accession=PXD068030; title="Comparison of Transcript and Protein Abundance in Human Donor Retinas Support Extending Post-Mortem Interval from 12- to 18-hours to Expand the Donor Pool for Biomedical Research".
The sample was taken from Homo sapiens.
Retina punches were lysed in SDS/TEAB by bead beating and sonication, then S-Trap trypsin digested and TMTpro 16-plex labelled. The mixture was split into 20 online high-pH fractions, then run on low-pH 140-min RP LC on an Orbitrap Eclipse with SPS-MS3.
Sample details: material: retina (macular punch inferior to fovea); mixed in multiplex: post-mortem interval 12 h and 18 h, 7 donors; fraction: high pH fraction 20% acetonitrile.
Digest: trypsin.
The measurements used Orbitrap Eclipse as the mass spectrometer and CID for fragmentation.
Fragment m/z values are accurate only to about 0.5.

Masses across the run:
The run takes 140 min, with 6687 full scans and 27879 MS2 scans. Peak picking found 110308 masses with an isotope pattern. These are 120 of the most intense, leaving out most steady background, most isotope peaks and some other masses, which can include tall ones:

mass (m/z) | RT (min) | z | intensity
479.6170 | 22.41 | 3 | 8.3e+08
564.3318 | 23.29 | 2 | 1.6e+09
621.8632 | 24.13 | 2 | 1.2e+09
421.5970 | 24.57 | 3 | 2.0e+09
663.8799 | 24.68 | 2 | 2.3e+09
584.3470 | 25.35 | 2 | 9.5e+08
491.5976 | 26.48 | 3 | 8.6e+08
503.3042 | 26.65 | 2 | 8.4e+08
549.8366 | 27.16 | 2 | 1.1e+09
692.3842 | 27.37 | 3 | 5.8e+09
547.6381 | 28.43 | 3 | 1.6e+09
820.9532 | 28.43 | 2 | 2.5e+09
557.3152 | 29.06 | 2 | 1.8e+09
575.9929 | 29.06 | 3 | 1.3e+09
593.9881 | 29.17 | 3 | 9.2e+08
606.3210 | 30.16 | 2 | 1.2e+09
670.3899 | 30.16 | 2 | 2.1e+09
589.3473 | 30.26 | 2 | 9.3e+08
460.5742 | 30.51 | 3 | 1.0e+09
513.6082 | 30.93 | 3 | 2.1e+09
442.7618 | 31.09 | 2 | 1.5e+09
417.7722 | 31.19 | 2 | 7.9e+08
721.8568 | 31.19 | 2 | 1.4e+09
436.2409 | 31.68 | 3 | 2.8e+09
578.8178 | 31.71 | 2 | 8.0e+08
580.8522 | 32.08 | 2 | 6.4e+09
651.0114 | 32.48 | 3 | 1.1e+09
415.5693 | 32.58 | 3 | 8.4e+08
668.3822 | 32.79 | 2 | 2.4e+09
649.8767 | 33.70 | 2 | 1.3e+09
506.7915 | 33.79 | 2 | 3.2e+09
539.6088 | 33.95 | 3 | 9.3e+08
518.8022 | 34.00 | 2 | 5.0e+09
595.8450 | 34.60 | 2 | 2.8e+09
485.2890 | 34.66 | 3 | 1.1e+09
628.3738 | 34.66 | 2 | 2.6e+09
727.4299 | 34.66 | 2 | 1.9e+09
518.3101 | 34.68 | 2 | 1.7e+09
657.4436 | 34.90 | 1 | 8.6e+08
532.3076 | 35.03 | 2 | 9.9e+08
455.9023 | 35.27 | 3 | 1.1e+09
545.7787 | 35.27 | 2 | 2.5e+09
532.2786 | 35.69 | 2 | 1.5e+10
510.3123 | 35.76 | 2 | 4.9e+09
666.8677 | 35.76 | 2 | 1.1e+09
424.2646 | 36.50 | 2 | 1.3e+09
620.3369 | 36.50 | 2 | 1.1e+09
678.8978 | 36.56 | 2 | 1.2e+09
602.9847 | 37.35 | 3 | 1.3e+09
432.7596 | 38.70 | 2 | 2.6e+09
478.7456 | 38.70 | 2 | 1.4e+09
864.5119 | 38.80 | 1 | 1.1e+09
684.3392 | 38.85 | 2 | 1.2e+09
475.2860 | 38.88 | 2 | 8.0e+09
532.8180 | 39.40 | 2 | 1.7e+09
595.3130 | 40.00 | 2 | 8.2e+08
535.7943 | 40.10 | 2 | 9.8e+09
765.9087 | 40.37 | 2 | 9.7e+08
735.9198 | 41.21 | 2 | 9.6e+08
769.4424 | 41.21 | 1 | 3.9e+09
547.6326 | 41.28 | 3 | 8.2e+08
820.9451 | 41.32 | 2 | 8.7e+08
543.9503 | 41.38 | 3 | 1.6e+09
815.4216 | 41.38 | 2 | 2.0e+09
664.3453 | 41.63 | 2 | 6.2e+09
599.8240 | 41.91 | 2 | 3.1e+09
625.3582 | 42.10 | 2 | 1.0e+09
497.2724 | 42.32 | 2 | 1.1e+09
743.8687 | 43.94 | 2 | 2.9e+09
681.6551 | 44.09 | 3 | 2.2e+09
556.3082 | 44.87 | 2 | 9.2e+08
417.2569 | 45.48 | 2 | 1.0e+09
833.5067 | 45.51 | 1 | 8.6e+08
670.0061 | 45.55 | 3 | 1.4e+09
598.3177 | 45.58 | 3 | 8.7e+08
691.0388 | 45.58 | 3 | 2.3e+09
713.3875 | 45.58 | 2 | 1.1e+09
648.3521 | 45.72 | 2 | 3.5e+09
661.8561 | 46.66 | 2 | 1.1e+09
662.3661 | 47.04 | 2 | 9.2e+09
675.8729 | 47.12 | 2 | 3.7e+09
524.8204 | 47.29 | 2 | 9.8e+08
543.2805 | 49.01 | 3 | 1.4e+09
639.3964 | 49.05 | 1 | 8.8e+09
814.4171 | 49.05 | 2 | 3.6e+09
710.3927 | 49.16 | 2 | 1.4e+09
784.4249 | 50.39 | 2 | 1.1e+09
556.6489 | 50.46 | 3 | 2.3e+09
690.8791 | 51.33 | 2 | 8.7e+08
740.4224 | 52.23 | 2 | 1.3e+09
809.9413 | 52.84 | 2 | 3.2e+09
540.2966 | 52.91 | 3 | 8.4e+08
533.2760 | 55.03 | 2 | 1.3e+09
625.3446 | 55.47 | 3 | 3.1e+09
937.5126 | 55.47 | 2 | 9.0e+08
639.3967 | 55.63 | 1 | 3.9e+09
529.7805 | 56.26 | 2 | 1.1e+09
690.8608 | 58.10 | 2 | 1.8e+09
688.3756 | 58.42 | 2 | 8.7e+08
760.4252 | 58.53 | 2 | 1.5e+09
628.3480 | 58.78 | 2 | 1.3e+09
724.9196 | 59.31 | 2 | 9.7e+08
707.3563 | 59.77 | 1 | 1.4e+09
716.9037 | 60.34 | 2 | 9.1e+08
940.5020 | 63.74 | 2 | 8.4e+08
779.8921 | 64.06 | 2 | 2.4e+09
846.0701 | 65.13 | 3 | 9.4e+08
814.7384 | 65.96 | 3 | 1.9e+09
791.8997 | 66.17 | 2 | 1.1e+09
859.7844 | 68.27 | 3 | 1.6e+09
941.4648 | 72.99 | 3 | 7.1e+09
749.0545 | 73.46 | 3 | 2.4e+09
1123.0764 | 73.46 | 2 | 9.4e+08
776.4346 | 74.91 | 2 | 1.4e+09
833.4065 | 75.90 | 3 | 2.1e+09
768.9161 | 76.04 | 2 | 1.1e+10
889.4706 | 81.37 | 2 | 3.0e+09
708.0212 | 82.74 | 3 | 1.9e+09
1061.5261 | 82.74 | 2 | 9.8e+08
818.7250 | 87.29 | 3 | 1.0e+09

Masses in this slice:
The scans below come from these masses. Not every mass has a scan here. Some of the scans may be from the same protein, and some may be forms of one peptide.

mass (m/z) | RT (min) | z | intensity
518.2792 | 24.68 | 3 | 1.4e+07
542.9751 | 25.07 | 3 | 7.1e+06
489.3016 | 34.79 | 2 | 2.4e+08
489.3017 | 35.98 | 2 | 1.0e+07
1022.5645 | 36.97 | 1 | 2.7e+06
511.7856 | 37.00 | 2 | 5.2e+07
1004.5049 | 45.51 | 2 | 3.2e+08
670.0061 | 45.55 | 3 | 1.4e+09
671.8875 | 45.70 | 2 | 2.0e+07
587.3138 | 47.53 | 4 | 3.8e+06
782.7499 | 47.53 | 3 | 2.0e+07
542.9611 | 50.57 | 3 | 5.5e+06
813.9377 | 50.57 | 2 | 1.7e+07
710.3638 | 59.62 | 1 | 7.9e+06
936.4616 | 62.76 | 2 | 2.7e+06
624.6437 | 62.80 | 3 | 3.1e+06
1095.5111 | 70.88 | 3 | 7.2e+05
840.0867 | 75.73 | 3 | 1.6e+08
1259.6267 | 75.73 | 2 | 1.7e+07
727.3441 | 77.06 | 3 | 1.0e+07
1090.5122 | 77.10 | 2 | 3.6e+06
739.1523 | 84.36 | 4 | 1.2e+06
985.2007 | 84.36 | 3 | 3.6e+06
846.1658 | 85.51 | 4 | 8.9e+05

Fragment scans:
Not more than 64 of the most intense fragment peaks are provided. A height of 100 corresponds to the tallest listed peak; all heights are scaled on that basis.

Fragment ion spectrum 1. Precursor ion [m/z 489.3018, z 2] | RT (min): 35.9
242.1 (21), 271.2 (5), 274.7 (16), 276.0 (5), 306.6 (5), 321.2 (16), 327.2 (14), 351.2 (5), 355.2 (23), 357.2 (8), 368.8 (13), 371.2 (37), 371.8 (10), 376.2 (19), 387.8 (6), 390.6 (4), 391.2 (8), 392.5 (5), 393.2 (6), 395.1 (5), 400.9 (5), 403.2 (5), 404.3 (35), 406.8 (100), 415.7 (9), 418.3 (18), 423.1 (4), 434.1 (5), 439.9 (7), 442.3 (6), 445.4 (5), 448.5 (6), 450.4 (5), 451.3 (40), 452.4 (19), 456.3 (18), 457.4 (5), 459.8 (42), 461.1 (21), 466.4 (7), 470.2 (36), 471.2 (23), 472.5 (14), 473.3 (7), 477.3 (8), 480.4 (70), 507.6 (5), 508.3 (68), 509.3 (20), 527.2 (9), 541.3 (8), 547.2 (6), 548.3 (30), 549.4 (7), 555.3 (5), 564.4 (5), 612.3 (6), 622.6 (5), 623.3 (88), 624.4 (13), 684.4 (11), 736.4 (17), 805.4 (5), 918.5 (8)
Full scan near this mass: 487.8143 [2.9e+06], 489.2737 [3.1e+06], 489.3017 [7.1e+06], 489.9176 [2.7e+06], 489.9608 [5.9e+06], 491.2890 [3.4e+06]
Top hit: GIALDGK(+304.21) [85%]; alternatively GLALDGK(+304.21) [15%]
Fragment matches for the first candidate: 623.3 y_3 | 480.4 prec-H2O^2 | 508.3 y_2 | 451.3 y_1 | 470.2 b_5 | 404.3 y_5^2 | 355.2 b_4 | 242.1 b_3 | 736.4 y_4 | 327.2 a_4 | 624.4 y_3 iso1 | 368.8 y_4^2 | 527.2 b_6 | 442.3 a_5

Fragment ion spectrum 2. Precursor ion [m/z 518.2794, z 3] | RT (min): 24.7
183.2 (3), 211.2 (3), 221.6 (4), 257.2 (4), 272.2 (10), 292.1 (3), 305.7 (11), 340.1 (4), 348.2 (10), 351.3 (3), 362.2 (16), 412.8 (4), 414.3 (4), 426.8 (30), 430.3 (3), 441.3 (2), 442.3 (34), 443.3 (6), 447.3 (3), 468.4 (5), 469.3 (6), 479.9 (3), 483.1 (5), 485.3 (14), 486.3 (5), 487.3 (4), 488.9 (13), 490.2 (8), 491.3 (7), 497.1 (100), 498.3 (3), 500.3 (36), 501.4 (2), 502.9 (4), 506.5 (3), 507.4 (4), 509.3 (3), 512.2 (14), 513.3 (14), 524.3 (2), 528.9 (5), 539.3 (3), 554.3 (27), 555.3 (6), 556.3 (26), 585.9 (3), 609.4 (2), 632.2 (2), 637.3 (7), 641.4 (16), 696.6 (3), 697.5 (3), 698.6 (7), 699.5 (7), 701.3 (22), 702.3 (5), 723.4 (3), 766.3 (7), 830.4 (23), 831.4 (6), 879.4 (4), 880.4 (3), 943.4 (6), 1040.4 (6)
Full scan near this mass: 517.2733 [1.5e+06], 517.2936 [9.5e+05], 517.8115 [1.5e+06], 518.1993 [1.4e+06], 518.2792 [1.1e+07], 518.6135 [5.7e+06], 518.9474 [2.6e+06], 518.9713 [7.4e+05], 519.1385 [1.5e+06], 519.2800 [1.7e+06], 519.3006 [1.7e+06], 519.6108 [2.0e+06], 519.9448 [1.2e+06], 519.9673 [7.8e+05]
Top hit: (+304.21)-HAPLEM(+15.99)GPQPR [99%]
Fragment matches: 497.1 y_4 | 500.3 b_6^2 | 442.3 b_1 | 426.8 b_5^2 | 554.3 y_5 | 556.3 y_10^2 | 830.4 y_7 | 701.3 y_6 | 641.4 b_9^2 | 362.2 b_4^2 | 513.3 b_2 | 485.3 a_2 | 305.7 b_3^2 | 272.2 y_2 | 831.4 y_7 iso1 | 443.3 b_1 iso1 | 943.4 y_8 | 1040.4 y_9 | 555.3 y_5 iso1 | 702.3 y_6 iso1 | 528.9 b_7^2 | 414.3 a_1 | 723.4 b_4 | 351.3 y_6^2

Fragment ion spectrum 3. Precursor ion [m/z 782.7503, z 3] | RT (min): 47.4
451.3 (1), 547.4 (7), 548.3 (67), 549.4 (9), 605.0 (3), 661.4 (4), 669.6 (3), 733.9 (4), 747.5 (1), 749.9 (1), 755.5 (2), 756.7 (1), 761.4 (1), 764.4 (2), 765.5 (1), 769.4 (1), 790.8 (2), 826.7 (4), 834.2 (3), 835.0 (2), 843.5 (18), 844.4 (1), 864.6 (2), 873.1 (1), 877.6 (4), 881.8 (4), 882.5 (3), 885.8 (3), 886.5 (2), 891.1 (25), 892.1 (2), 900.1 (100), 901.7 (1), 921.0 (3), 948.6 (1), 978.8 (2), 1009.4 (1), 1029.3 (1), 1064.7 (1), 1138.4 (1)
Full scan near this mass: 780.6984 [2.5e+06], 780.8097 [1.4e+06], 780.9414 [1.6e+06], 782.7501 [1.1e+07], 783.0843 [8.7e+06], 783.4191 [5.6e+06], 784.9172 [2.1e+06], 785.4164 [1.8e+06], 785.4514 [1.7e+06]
Top hit: AFATDSTDAEEDK(+304.21)IPK(+304.21) [99%]
Fragment matches: 900.1 b_14^2 | 548.3 y_2 | 891.1 b_14-H2O^2 | 843.5 b_13^2 | 549.4 y_2 iso1 | 547.4 y_4^2 | 733.9 y_7^2 | 661.4 y_3 | 877.6 y_10^2 | 605.0 y_5^2 | 669.6 y_6^2 | 921.0 y_11^2 | 978.8 y_12^2

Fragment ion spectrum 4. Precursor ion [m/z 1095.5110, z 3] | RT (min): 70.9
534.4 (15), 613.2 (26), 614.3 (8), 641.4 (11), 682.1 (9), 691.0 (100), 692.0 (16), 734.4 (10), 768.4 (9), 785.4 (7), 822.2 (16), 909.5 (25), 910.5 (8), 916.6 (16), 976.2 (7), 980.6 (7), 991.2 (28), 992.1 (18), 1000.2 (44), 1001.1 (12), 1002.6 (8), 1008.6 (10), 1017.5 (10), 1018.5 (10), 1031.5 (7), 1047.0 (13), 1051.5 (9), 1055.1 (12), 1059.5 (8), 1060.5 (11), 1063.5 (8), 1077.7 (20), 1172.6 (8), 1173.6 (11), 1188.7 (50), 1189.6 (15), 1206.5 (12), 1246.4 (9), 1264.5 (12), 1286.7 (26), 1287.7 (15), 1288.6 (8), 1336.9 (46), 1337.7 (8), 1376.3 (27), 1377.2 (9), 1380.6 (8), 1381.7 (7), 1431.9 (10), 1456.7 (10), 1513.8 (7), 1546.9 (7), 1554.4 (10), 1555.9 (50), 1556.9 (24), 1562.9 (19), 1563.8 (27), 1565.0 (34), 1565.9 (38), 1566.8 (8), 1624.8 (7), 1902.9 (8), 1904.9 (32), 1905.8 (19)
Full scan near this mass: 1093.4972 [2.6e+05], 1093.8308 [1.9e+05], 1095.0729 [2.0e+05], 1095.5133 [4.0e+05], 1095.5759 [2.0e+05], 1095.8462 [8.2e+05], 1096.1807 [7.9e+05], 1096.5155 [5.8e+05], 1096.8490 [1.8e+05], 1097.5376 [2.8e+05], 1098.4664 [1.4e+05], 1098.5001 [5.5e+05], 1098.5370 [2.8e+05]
Top hit: (+304.21)-TQPYDVYDQVEFDVPVGSRGDC(+57.02)YDR [99%]
Fragment matches: 691.0 y_12^2 | 1188.7 y_20^2 | 1555.9 b_24^2 | 1336.9 b_21^2 | 1000.2 y_17^2 | 1904.9 b_13 | 1376.3 y_23^2 | 1286.7 b_8 | 613.2 y_4 | 909.5 b_5 | 1905.8 b_13 iso1 | 822.2 y_14^2 or b_11^2 | 534.4 b_2 | 1287.7 b_8 iso1 | 1264.5 y_11-NH3 | 641.4 y_11^2 | 1008.6 b_6 | 1246.4 y_21^2 | 910.5 b_5 iso1 | 1002.6 b_14^2 | 1380.6 y_12 | 1172.6 b_18^2 | 1381.7 y_12 iso1 | 1513.8 b_10 | 1546.9 b_24-H2O^2 | 785.4 y_6 | 980.6 a_6

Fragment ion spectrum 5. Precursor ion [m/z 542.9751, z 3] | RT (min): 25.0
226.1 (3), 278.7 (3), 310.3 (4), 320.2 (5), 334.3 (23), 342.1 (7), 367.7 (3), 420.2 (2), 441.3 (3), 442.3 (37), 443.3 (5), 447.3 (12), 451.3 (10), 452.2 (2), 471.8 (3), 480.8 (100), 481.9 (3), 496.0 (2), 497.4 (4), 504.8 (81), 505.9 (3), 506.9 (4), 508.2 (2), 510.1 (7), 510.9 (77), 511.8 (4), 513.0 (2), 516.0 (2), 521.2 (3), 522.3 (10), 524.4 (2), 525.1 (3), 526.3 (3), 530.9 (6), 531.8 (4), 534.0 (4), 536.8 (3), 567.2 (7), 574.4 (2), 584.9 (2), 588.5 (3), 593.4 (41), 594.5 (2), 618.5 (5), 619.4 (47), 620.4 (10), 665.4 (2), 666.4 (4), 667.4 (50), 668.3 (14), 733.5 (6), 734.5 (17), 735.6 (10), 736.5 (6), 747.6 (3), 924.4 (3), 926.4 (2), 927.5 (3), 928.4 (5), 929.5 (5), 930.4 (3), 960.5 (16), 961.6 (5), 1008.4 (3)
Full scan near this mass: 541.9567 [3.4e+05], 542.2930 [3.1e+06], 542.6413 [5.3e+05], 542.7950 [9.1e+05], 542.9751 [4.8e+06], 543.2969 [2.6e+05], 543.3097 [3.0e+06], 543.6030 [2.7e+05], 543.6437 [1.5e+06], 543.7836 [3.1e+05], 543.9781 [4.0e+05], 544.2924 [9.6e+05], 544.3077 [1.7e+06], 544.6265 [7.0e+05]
Top hit: (+304.21)-HPQPEDPAK(+304.21) [99%]
Fragment matches: 480.8 y_6^2 | 504.8 b_6^2 | 667.4 b_3 | 619.4 y_3 | 593.4 y_8^2 | 442.3 b_1 | 334.3 b_3^2 | 734.5 y_4 | 960.5 y_6 | 668.3 b_3 iso1 | 447.3 b_5^2 | 735.6 y_4 iso1 | 451.3 y_1 | 620.4 y_3 iso1 | 522.3 y_2 | 961.6 y_6 iso1 | 443.3 b_1 iso1 | 1008.4 b_6 | 367.7 y_4^2 | 452.2 y_1 iso1

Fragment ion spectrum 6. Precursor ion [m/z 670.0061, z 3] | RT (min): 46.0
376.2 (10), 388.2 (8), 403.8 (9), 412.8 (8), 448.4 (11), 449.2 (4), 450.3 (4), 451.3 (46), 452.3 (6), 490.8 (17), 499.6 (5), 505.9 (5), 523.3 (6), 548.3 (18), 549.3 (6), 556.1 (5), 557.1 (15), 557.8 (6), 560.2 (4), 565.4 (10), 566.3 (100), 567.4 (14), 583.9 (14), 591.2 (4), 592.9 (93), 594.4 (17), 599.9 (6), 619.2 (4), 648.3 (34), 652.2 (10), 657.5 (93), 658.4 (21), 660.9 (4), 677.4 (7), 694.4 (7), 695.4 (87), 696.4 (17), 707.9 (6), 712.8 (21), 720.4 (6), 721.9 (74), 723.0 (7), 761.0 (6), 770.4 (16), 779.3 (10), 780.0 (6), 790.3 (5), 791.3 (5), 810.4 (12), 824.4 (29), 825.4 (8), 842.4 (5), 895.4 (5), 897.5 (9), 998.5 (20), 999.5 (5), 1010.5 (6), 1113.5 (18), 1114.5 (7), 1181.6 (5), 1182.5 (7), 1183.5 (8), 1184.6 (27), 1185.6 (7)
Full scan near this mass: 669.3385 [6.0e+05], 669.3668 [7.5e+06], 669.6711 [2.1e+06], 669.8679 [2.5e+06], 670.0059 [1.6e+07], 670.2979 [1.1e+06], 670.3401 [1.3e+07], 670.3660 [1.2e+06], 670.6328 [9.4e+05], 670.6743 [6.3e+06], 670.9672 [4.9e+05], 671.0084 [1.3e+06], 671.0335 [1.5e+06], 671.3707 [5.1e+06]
Top hit: (+304.21)-AFATDSTDAEEDK(+304.21) [99%]
Fragment matches: 566.3 y_2 | 657.5 y_9^2 or b_10^2 | 592.9 b_9^2 | 695.4 y_3 or b_4 | 721.9 b_11^2 | 451.3 y_1 | 648.3 b_10-H2O^2 or y_9-H2O^2 | 824.4 y_4 | 1184.6 b_9 | 712.8 b_11-H2O^2 | 998.5 b_7 | 1113.5 b_8 | 548.3 y_2-H2O or b_8-H2O^2 | 594.4 b_3 | 490.8 b_7-H2O^2 | 770.4 b_12-H2O^2 | 557.1 b_8^2 | 567.4 y_2 iso1 | 583.9 b_9-H2O^2 | 810.4 b_5 | 448.4 y_5^2 | 779.3 b_12^2 | 376.2 b_1 | 897.5 b_6 | 825.4 y_4 iso1 | 412.8 y_4^2 | 1114.5 b_8 iso1 | 1185.6 b_9 iso1 | 599.9 y_8^2 | 707.9 y_10^2 | 523.3 b_2 | 1010.5 y_6 | 452.3 y_1 iso1 | 895.4 y_5 | 999.5 b_7 iso1 | 505.9 y_6^2

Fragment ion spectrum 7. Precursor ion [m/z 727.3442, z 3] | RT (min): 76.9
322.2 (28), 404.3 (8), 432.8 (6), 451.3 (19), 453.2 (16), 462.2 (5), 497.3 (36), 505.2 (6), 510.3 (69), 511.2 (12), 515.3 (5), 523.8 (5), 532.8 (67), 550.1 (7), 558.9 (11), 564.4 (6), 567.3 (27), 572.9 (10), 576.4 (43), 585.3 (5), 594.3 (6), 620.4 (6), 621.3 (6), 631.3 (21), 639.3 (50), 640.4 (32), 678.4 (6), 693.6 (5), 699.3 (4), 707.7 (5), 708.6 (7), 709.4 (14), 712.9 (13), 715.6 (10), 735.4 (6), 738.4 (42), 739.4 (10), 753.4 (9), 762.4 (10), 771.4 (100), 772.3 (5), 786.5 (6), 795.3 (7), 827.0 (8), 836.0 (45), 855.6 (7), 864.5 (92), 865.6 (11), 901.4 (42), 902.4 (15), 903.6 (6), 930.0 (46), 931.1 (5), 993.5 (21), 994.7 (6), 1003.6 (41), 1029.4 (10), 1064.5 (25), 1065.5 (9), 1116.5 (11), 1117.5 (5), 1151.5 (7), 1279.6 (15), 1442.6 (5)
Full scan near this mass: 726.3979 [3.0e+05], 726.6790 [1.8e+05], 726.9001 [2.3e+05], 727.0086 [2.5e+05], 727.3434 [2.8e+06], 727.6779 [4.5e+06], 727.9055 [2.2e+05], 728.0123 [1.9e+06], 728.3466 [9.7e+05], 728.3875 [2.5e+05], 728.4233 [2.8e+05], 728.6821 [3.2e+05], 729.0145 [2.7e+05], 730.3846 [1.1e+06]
Top hit: (+304.21)-VTDDEEASQYVEGMFR [99%]
Fragment matches: 771.4 b_11^2 | 864.5 b_5 or b_13^2 | 510.3 y_4 | 532.8 b_7^2 | 639.3 y_5 | 930.0 b_14^2 | 836.0 b_12^2 | 576.4 b_8^2 | 738.4 y_6 | 901.4 y_7 | 1003.6 b_15^2 | 497.3 b_6^2 | 322.2 y_2 | 567.3 b_8-H2O^2 | 1064.5 b_7 | 993.5 b_6 | 631.3 b_9-H2O^2 | 451.3 y_7^2 | 453.2 y_3 | 902.4 y_7 iso1 | 1279.6 b_9 | 712.9 b_10-H2O^2 | 511.2 y_4 iso1 | 1116.5 y_9 | 558.9 y_9^2 | 762.4 b_11-H2O^2 | 739.4 y_6 iso1 | 1029.4 y_8 | 1065.5 b_7 iso1 | 827.0 b_12-H2O^2 | 404.3 b_1 | 1151.5 b_8 | 855.6 b_13-H2O^2 | 505.2 b_2 | 621.3 y_5-H2O | 735.4 b_4 | 594.3 y_10^2 | 620.4 b_3 | 1117.5 y_9 iso1 | 585.3 y_10-H2O^2 | 515.3 y_8^2 | 1442.6 b_10

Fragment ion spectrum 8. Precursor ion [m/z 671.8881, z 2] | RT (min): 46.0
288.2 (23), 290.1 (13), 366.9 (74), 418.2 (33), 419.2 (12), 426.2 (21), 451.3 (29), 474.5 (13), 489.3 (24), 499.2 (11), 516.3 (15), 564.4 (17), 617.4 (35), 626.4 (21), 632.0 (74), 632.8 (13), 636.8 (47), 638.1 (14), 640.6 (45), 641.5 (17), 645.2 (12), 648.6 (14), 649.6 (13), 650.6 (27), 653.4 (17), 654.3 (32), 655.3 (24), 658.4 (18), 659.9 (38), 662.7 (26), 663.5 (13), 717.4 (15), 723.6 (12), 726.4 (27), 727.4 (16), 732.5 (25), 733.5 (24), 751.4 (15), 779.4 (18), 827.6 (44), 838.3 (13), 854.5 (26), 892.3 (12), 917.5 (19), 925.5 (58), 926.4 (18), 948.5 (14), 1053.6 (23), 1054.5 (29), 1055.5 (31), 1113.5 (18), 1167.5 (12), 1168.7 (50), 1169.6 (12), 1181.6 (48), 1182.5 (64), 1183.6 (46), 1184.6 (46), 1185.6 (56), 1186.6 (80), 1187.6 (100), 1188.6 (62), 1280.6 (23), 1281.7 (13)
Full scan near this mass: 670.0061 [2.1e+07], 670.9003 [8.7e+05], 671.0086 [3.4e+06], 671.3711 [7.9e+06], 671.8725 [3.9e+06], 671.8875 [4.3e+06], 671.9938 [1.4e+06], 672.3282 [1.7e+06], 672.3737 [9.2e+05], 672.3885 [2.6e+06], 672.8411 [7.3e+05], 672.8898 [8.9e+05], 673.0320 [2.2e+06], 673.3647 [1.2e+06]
Top hit: (+304.21)-LAGAPLPEDR [99%]
Fragment matches: 925.5 y_9 | 1168.7 b_9 | 827.6 b_6 | 617.4 b_4 | 418.2 b_1 | 726.4 y_6 | 854.5 y_8 | 489.3 b_2 | 1053.6 b_8 | 926.4 y_9 iso1 | 779.4 y_7-H2O | 727.4 y_6 iso1 | 516.3 y_4 | 290.1 y_2 | 419.2 y_3 | 1169.6 b_9 iso1

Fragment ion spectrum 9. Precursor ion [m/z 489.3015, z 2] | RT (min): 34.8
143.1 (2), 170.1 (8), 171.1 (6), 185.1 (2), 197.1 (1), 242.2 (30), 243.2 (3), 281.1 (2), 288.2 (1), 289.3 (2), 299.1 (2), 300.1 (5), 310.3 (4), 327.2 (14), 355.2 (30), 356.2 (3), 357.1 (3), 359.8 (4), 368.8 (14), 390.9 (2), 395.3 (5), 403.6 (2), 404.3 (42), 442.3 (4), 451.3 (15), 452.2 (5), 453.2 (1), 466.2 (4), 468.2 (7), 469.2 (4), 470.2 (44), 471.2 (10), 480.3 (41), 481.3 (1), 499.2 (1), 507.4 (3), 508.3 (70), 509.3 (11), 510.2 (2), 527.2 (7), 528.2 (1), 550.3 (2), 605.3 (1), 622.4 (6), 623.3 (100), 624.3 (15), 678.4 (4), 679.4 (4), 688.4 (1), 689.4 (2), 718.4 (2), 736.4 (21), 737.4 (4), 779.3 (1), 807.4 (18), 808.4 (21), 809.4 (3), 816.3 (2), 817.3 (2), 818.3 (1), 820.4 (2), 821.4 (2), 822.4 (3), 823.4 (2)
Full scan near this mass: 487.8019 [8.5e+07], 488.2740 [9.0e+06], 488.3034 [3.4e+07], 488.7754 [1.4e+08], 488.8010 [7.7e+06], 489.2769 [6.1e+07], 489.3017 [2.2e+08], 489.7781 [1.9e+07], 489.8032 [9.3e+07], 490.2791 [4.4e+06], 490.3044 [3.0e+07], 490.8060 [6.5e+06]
The same precursor as scan 1. Recurring here: that scan's b_5, b_6, y_1, y_2, y_3, y_4, y_4^2 and y_5^2.
Top hit: GIALDGK(+304.21) [85%]; alternatively GLALDGK(+304.21) [15%]
Fragment matches for the first candidate: 623.3 y_3 | 508.3 y_2 | 470.2 b_5 | 404.3 y_5^2 | 480.3 prec-H2O^2 | 242.2 b_3 | 355.2 b_4 | 736.4 y_4 | 807.4 y_5 | 451.3 y_1 | 624.3 y_3 iso1 | 327.2 a_4 | 368.8 y_4^2 | 471.2 b_5 iso1 | 527.2 b_6 | 737.4 y_4 iso1 | 356.2 b_4 iso1 | 718.4 y_4-H2O | 528.2 b_6 iso1

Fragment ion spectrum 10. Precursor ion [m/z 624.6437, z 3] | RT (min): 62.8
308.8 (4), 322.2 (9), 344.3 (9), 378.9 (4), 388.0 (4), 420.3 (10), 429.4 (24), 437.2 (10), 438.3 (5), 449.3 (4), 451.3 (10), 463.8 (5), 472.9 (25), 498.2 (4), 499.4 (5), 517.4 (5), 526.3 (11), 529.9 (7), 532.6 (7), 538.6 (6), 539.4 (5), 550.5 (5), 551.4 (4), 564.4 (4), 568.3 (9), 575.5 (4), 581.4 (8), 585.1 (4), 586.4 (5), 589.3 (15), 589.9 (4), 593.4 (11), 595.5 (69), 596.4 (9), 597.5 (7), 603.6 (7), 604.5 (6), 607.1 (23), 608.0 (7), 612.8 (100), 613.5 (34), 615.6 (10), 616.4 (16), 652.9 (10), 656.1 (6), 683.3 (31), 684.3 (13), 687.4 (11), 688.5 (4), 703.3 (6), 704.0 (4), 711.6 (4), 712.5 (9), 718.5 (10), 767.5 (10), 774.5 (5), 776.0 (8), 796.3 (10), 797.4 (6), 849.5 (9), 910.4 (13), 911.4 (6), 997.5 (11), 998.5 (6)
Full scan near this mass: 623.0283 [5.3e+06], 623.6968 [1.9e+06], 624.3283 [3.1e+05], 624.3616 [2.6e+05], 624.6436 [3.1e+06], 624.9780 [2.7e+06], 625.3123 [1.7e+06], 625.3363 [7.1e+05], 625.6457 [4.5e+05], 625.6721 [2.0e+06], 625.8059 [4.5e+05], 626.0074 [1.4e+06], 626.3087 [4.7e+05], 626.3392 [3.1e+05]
Top hit: (+304.21)-DPVASTSNLDMDFR [99%]
Fragment matches: 595.5 b_9^2 | 683.3 y_5 | 472.9 b_7-H2O^2 | 616.4 b_3 | 910.4 y_7 | 684.3 y_5 iso1 | 997.5 y_8 | 593.4 y_10^2 | 687.4 b_4 | 796.3 y_6 | 718.5 b_11^2 | 420.3 b_1 | 437.2 y_3 | 652.9 b_10^2 | 568.3 y_4 | 344.3 b_4^2 | 322.2 y_2 | 849.5 b_13^2 | 776.0 b_12^2 | 797.4 y_6 iso1 | 911.4 y_7 iso1 | 998.5 y_8 iso1 | 774.5 b_5 | 517.4 b_2 | 688.5 b_4 iso1

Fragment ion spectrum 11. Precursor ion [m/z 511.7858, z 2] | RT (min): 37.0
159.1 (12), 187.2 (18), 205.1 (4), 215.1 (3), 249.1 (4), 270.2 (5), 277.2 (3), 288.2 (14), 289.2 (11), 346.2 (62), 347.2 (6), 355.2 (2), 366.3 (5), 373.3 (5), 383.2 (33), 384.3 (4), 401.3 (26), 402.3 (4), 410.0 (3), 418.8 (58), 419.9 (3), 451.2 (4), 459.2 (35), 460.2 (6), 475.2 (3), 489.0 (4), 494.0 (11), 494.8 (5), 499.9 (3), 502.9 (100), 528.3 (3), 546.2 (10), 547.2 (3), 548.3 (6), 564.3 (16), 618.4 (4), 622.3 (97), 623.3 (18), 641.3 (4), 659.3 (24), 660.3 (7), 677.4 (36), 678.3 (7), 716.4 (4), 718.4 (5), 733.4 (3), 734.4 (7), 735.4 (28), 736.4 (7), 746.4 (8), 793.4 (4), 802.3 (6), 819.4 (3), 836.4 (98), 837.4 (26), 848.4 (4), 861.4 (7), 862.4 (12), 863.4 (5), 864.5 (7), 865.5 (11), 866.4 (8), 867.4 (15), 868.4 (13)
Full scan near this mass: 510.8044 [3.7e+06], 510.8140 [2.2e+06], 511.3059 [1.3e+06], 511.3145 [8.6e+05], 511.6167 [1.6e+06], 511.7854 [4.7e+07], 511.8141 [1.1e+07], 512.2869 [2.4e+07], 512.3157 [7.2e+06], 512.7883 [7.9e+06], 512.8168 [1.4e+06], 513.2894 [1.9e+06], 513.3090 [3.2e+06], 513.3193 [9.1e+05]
Top hit: SVTIYLGNR [99%]
Fragment matches: 502.9 prec-H2O^2 | 836.4 y_7 | 622.3 y_5 | 346.2 y_3 | 418.8 y_7^2 | 677.4 b_6 | 459.2 y_4 | 383.2 b_4-H2O | 735.4 y_6 | 837.4 y_7 iso1 | 401.3 b_4 | 659.3 b_6-H2O | 623.3 y_5 iso1 | 187.2 b_2 | 564.3 b_5 | 288.2 b_3 | 159.1 a_2 | 289.2 y_2 | 546.2 b_5-H2O | 734.4 b_7 | 660.3 b_6-H2O iso1 | 678.3 b_6 iso1 | 736.4 y_6 iso1 | 460.2 y_4 iso1 | 718.4 y_6-NH3 | 373.3 a_4 | 270.2 b_3-H2O | 402.3 b_4 iso1 | 384.3 b_4-H2O iso1 | 716.4 b_7-H2O | 848.4 b_8 | 547.2 b_5-H2O iso1 | 819.4 y_7-NH3

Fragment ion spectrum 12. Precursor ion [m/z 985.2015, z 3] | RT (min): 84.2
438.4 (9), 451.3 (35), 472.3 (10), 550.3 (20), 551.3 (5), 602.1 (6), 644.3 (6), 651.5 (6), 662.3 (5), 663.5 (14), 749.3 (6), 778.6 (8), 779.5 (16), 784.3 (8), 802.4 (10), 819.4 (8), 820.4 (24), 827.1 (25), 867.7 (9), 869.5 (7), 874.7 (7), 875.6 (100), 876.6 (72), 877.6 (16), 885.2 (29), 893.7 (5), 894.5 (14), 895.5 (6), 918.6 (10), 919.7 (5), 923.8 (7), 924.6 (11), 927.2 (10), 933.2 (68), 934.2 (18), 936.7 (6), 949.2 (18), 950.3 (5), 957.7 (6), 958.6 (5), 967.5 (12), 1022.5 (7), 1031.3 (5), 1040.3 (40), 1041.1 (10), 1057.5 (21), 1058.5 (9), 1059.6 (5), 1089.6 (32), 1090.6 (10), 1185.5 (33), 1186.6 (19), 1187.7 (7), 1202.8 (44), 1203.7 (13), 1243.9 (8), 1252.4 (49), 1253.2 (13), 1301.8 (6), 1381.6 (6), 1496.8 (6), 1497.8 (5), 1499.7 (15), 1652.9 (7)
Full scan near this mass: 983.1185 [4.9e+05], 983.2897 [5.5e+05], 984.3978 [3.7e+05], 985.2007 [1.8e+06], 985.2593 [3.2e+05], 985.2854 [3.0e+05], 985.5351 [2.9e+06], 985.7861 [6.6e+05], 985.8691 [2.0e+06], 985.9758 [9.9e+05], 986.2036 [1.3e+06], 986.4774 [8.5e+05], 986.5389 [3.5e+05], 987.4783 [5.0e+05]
Top hit: DYIDHVSQVQPVDGVVLVDPDLVK(+304.21) [99%]
Fragment matches: 875.6 y_5 | 933.2 b_17^2 | 1252.4 b_23^2 | 1202.8 b_22^2 or y_8 | 1040.3 b_19^2 | 451.3 y_1 | 1185.5 b_10 | 1089.6 y_7 | 885.2 y_14^2 | 827.1 b_15^2 | 1057.5 b_9 | 550.3 y_2 | 1186.6 b_10 iso1 | 949.2 y_15^2 | 663.5 y_3 | 1090.6 y_7 iso1 | 802.4 a_7 | 1058.5 b_9 iso1 | 438.4 y_5^2 | 1652.9 b_15 | 1301.8 y_9 | 644.3 b_5 | 602.1 y_8^2 | 1381.6 b_12 | 749.3 b_13^2 | 651.5 y_9^2 | 1496.8 b_13 | 551.3 y_2 iso1 | 1497.8 b_13 iso1

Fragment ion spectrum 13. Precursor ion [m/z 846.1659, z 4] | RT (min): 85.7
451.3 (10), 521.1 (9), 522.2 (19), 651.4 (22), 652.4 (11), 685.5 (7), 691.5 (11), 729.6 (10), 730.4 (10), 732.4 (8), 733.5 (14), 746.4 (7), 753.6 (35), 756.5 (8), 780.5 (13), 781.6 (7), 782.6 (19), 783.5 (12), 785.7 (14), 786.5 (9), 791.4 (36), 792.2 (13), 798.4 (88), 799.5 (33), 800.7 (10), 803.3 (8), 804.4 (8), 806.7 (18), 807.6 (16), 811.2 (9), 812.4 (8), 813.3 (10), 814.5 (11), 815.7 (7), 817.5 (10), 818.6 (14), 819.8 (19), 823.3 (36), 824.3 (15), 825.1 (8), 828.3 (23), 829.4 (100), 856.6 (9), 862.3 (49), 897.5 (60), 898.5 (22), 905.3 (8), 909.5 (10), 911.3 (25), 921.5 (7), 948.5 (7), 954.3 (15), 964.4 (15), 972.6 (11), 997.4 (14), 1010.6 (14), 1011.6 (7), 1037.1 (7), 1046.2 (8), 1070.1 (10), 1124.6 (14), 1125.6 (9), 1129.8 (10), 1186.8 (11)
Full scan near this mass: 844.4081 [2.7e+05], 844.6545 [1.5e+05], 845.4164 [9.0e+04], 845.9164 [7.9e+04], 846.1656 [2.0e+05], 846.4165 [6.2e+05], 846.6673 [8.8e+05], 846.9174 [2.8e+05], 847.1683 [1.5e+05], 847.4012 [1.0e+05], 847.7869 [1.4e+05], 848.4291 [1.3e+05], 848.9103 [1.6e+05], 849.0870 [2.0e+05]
Top hit: LM(+15.99)HPQPEDPAK(+304.21)ESYQDANLVFEEFAR [65%]; alternatively LMHP(+15.99)QPEDPAK(+304.21)ESYQDANLVFEEFAR [10%]; alternatively LMHPQP(+15.99)EDPAK(+304.21)ESYQDANLVFEEFAR [10%]; alternatively LMHPQPEDP(+15.99)AK(+304.21)ESYQDANLVFEEFAR [5%]
Fragment matches for the first candidate: 829.4 b_19^3 | 798.4 y_6 | 897.5 y_7 | 862.3 b_20^3 | 791.4 b_18^3 | 753.6 b_17^3 | 799.5 y_6 iso1 | 898.5 y_7 iso1 | 651.4 y_5 | 522.2 y_4 | 964.4 b_8 | 1010.6 y_8 | 1124.6 y_9 | 652.4 y_5 iso1 | 1186.8 b_18^2 | 972.6 b_14^2 | 1129.8 b_17^2 | 909.5 y_15^2 | 1011.6 y_8 iso1

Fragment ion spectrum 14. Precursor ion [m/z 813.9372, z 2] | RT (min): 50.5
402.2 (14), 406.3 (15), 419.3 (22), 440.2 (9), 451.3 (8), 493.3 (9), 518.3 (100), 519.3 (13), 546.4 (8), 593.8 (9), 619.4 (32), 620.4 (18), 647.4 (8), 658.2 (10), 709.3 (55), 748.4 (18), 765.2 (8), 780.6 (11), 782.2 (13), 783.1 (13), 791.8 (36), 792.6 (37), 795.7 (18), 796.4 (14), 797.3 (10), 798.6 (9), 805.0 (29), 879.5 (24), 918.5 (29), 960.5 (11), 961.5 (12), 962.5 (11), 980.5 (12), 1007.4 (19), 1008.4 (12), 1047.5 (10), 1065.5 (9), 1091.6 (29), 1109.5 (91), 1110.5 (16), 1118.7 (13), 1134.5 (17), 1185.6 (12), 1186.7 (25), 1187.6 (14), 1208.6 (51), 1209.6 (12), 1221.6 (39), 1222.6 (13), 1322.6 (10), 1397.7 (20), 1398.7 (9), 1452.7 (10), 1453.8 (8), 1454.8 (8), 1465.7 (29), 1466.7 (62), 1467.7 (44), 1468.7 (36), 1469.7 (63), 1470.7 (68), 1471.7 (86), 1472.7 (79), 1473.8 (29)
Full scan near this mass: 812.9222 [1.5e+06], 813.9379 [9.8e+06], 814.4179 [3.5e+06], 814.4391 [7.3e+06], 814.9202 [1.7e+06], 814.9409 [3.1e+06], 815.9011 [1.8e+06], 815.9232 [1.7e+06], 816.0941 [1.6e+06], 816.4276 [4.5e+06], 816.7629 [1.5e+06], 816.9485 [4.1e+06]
Top hit: (+304.21)-TSSEVATEVPFR [99%]
Fragment matches: 518.3 y_4 | 1109.5 b_8 | 709.3 b_4 | 1208.6 b_9 | 1221.6 y_11 | 805.0 prec-H2O^2 | 918.5 y_8 | 1091.6 b_8-H2O | 879.5 b_6 | 419.3 y_3 | 748.4 y_6 | 1134.5 y_10 | 1110.5 b_8 iso1 | 406.3 b_1 | 402.2 y_3-NH3 | 1222.6 y_11 iso1 | 519.3 y_4 iso1 | 1209.6 b_9 iso1 | 980.5 b_7 | 1047.5 y_9 | 1452.7 b_11 | 493.3 b_2 | 1453.8 b_11 iso1 | 647.4 y_5

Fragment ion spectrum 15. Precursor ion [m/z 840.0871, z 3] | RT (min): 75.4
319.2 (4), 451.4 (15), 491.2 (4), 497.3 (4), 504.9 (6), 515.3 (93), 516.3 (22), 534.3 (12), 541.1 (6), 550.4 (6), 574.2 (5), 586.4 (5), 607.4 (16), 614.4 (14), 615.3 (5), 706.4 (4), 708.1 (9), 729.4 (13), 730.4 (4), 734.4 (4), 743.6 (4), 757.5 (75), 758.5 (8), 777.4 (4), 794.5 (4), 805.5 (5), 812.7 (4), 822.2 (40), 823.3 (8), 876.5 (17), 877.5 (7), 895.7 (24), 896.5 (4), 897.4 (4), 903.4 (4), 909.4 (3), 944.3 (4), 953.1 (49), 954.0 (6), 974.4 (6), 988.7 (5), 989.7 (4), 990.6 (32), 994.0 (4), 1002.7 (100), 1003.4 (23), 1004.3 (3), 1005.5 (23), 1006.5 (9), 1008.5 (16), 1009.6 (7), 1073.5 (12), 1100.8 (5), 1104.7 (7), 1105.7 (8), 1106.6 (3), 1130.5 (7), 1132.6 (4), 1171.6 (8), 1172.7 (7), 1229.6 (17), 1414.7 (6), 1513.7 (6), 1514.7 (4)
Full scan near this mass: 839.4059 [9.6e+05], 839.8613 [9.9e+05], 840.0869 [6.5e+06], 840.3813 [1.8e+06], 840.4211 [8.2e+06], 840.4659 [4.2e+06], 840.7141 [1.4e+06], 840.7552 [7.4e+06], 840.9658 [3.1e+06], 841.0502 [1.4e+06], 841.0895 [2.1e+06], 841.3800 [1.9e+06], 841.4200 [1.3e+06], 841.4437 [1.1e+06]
Compared with scan 4, this peptide measures about 766.27 Da lighter. The peaks in common include that scan's b_2, b_5, b_6, b_10 and b_14^2. Shifted by that mass, divided by the ion's charge: that scan's y_12 to 614.4 (y_6 here), y_20^2 to 805.5 (y_14^2 here).
Top hit: (+304.21)-TQPYDVYDQVEFDVPVGSR [99%]
Fragment matches: 1002.7 b_14^2 | 515.3 y_5 | 757.5 b_10^2 | 953.1 b_13^2 | 822.2 b_11^2 | 895.7 b_12^2 | 1005.5 y_9 | 876.5 y_8 | 1008.5 b_6 | 614.4 y_6 | 729.4 y_7 | 534.3 b_2 | 708.1 b_9^2 | 1006.5 y_9 iso1 | 1171.6 b_7 | 1009.6 b_6 iso1 | 877.5 y_8 iso1 | 1104.7 y_10 | 1513.7 b_10 | 1414.7 b_9 | 1100.8 b_16^2 | 615.3 y_6 iso1 | 805.5 y_14^2 | 794.5 b_4 | 777.4 b_4-NH3 | 730.4 y_7 iso1 | 497.3 y_5-H2O | 1514.7 b_10 iso1 | 319.2 y_3 | 909.4 b_5

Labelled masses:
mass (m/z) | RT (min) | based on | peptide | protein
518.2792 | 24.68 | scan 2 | (+304.21)-HAPLEM(+15.99)GPQPR | SAG
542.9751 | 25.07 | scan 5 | (+304.21)-HPQPEDPAK(+304.21) | SAG
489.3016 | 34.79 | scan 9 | GIALDGK(+304.21) | SAG (or a close relative)
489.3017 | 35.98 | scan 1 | GIALDGK(+304.21) | SAG (or a close relative)
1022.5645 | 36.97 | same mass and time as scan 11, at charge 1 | SVTIYLGNR | SAG
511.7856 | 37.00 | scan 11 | SVTIYLGNR | SAG
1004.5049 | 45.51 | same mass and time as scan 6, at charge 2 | (+304.21)-AFATDSTDAEEDK(+304.21) | SAG
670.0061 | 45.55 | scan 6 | (+304.21)-AFATDSTDAEEDK(+304.21) | SAG
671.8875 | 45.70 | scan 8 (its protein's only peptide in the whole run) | (+304.21)-LAGAPLPEDR | STS (rests on one peptide)
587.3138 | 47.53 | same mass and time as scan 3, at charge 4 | AFATDSTDAEEDK(+304.21)IPK(+304.21) | SAG
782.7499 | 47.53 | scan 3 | AFATDSTDAEEDK(+304.21)IPK(+304.21) | SAG
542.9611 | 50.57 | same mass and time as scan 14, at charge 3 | (+304.21)-TSSEVATEVPFR | SAG
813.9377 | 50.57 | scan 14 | (+304.21)-TSSEVATEVPFR | SAG
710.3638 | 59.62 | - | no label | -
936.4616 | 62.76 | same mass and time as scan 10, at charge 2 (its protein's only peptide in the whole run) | (+304.21)-DPVASTSNLDMDFR | PLTP (rests on one peptide)
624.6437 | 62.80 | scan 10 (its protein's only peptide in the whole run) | (+304.21)-DPVASTSNLDMDFR | PLTP (rests on one peptide)
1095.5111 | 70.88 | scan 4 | (+304.21)-TQPYDVYDQVEFDVPVGSRGDC(+57.02)YDR | NDUFS2
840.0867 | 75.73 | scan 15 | (+304.21)-TQPYDVYDQVEFDVPVGSR | NDUFS2
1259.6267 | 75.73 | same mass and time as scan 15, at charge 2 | (+304.21)-TQPYDVYDQVEFDVPVGSR | NDUFS2
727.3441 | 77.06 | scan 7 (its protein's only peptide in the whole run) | (+304.21)-VTDDEEASQYVEGMFR | GUCA1B (rests on one peptide)
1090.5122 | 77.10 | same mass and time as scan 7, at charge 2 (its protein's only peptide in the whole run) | (+304.21)-VTDDEEASQYVEGMFR | GUCA1B (rests on one peptide)
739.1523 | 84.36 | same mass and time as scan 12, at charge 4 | DYIDHVSQVQPVDGVVLVDPDLVK(+304.21) | SAG
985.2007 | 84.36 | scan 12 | DYIDHVSQVQPVDGVVLVDPDLVK(+304.21) | SAG
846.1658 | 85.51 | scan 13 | LM(+15.99)HPQPEDPAK(+304.21)ESYQDANLVFEEFAR (site uncertain) | SAG

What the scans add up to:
- Scans 1, 2, 3, 5, 6, 9, 11, 12, 13 and 14: 9 peptides of S-arrestin (SAG, P10523). These scans cover residues 25-57, 155-170, 183-193, 296-302 and 347-384 of its 405 residues. 1 of the peptides could also come from a close relative.
- Scans 4 and 15: 2 peptides of NADH dehydrogenase [ubiquinone] iron-sulfur protein 2, mitochondrial (NDUFS2, O75306). These scans cover residues 305-329 of its 463 residues.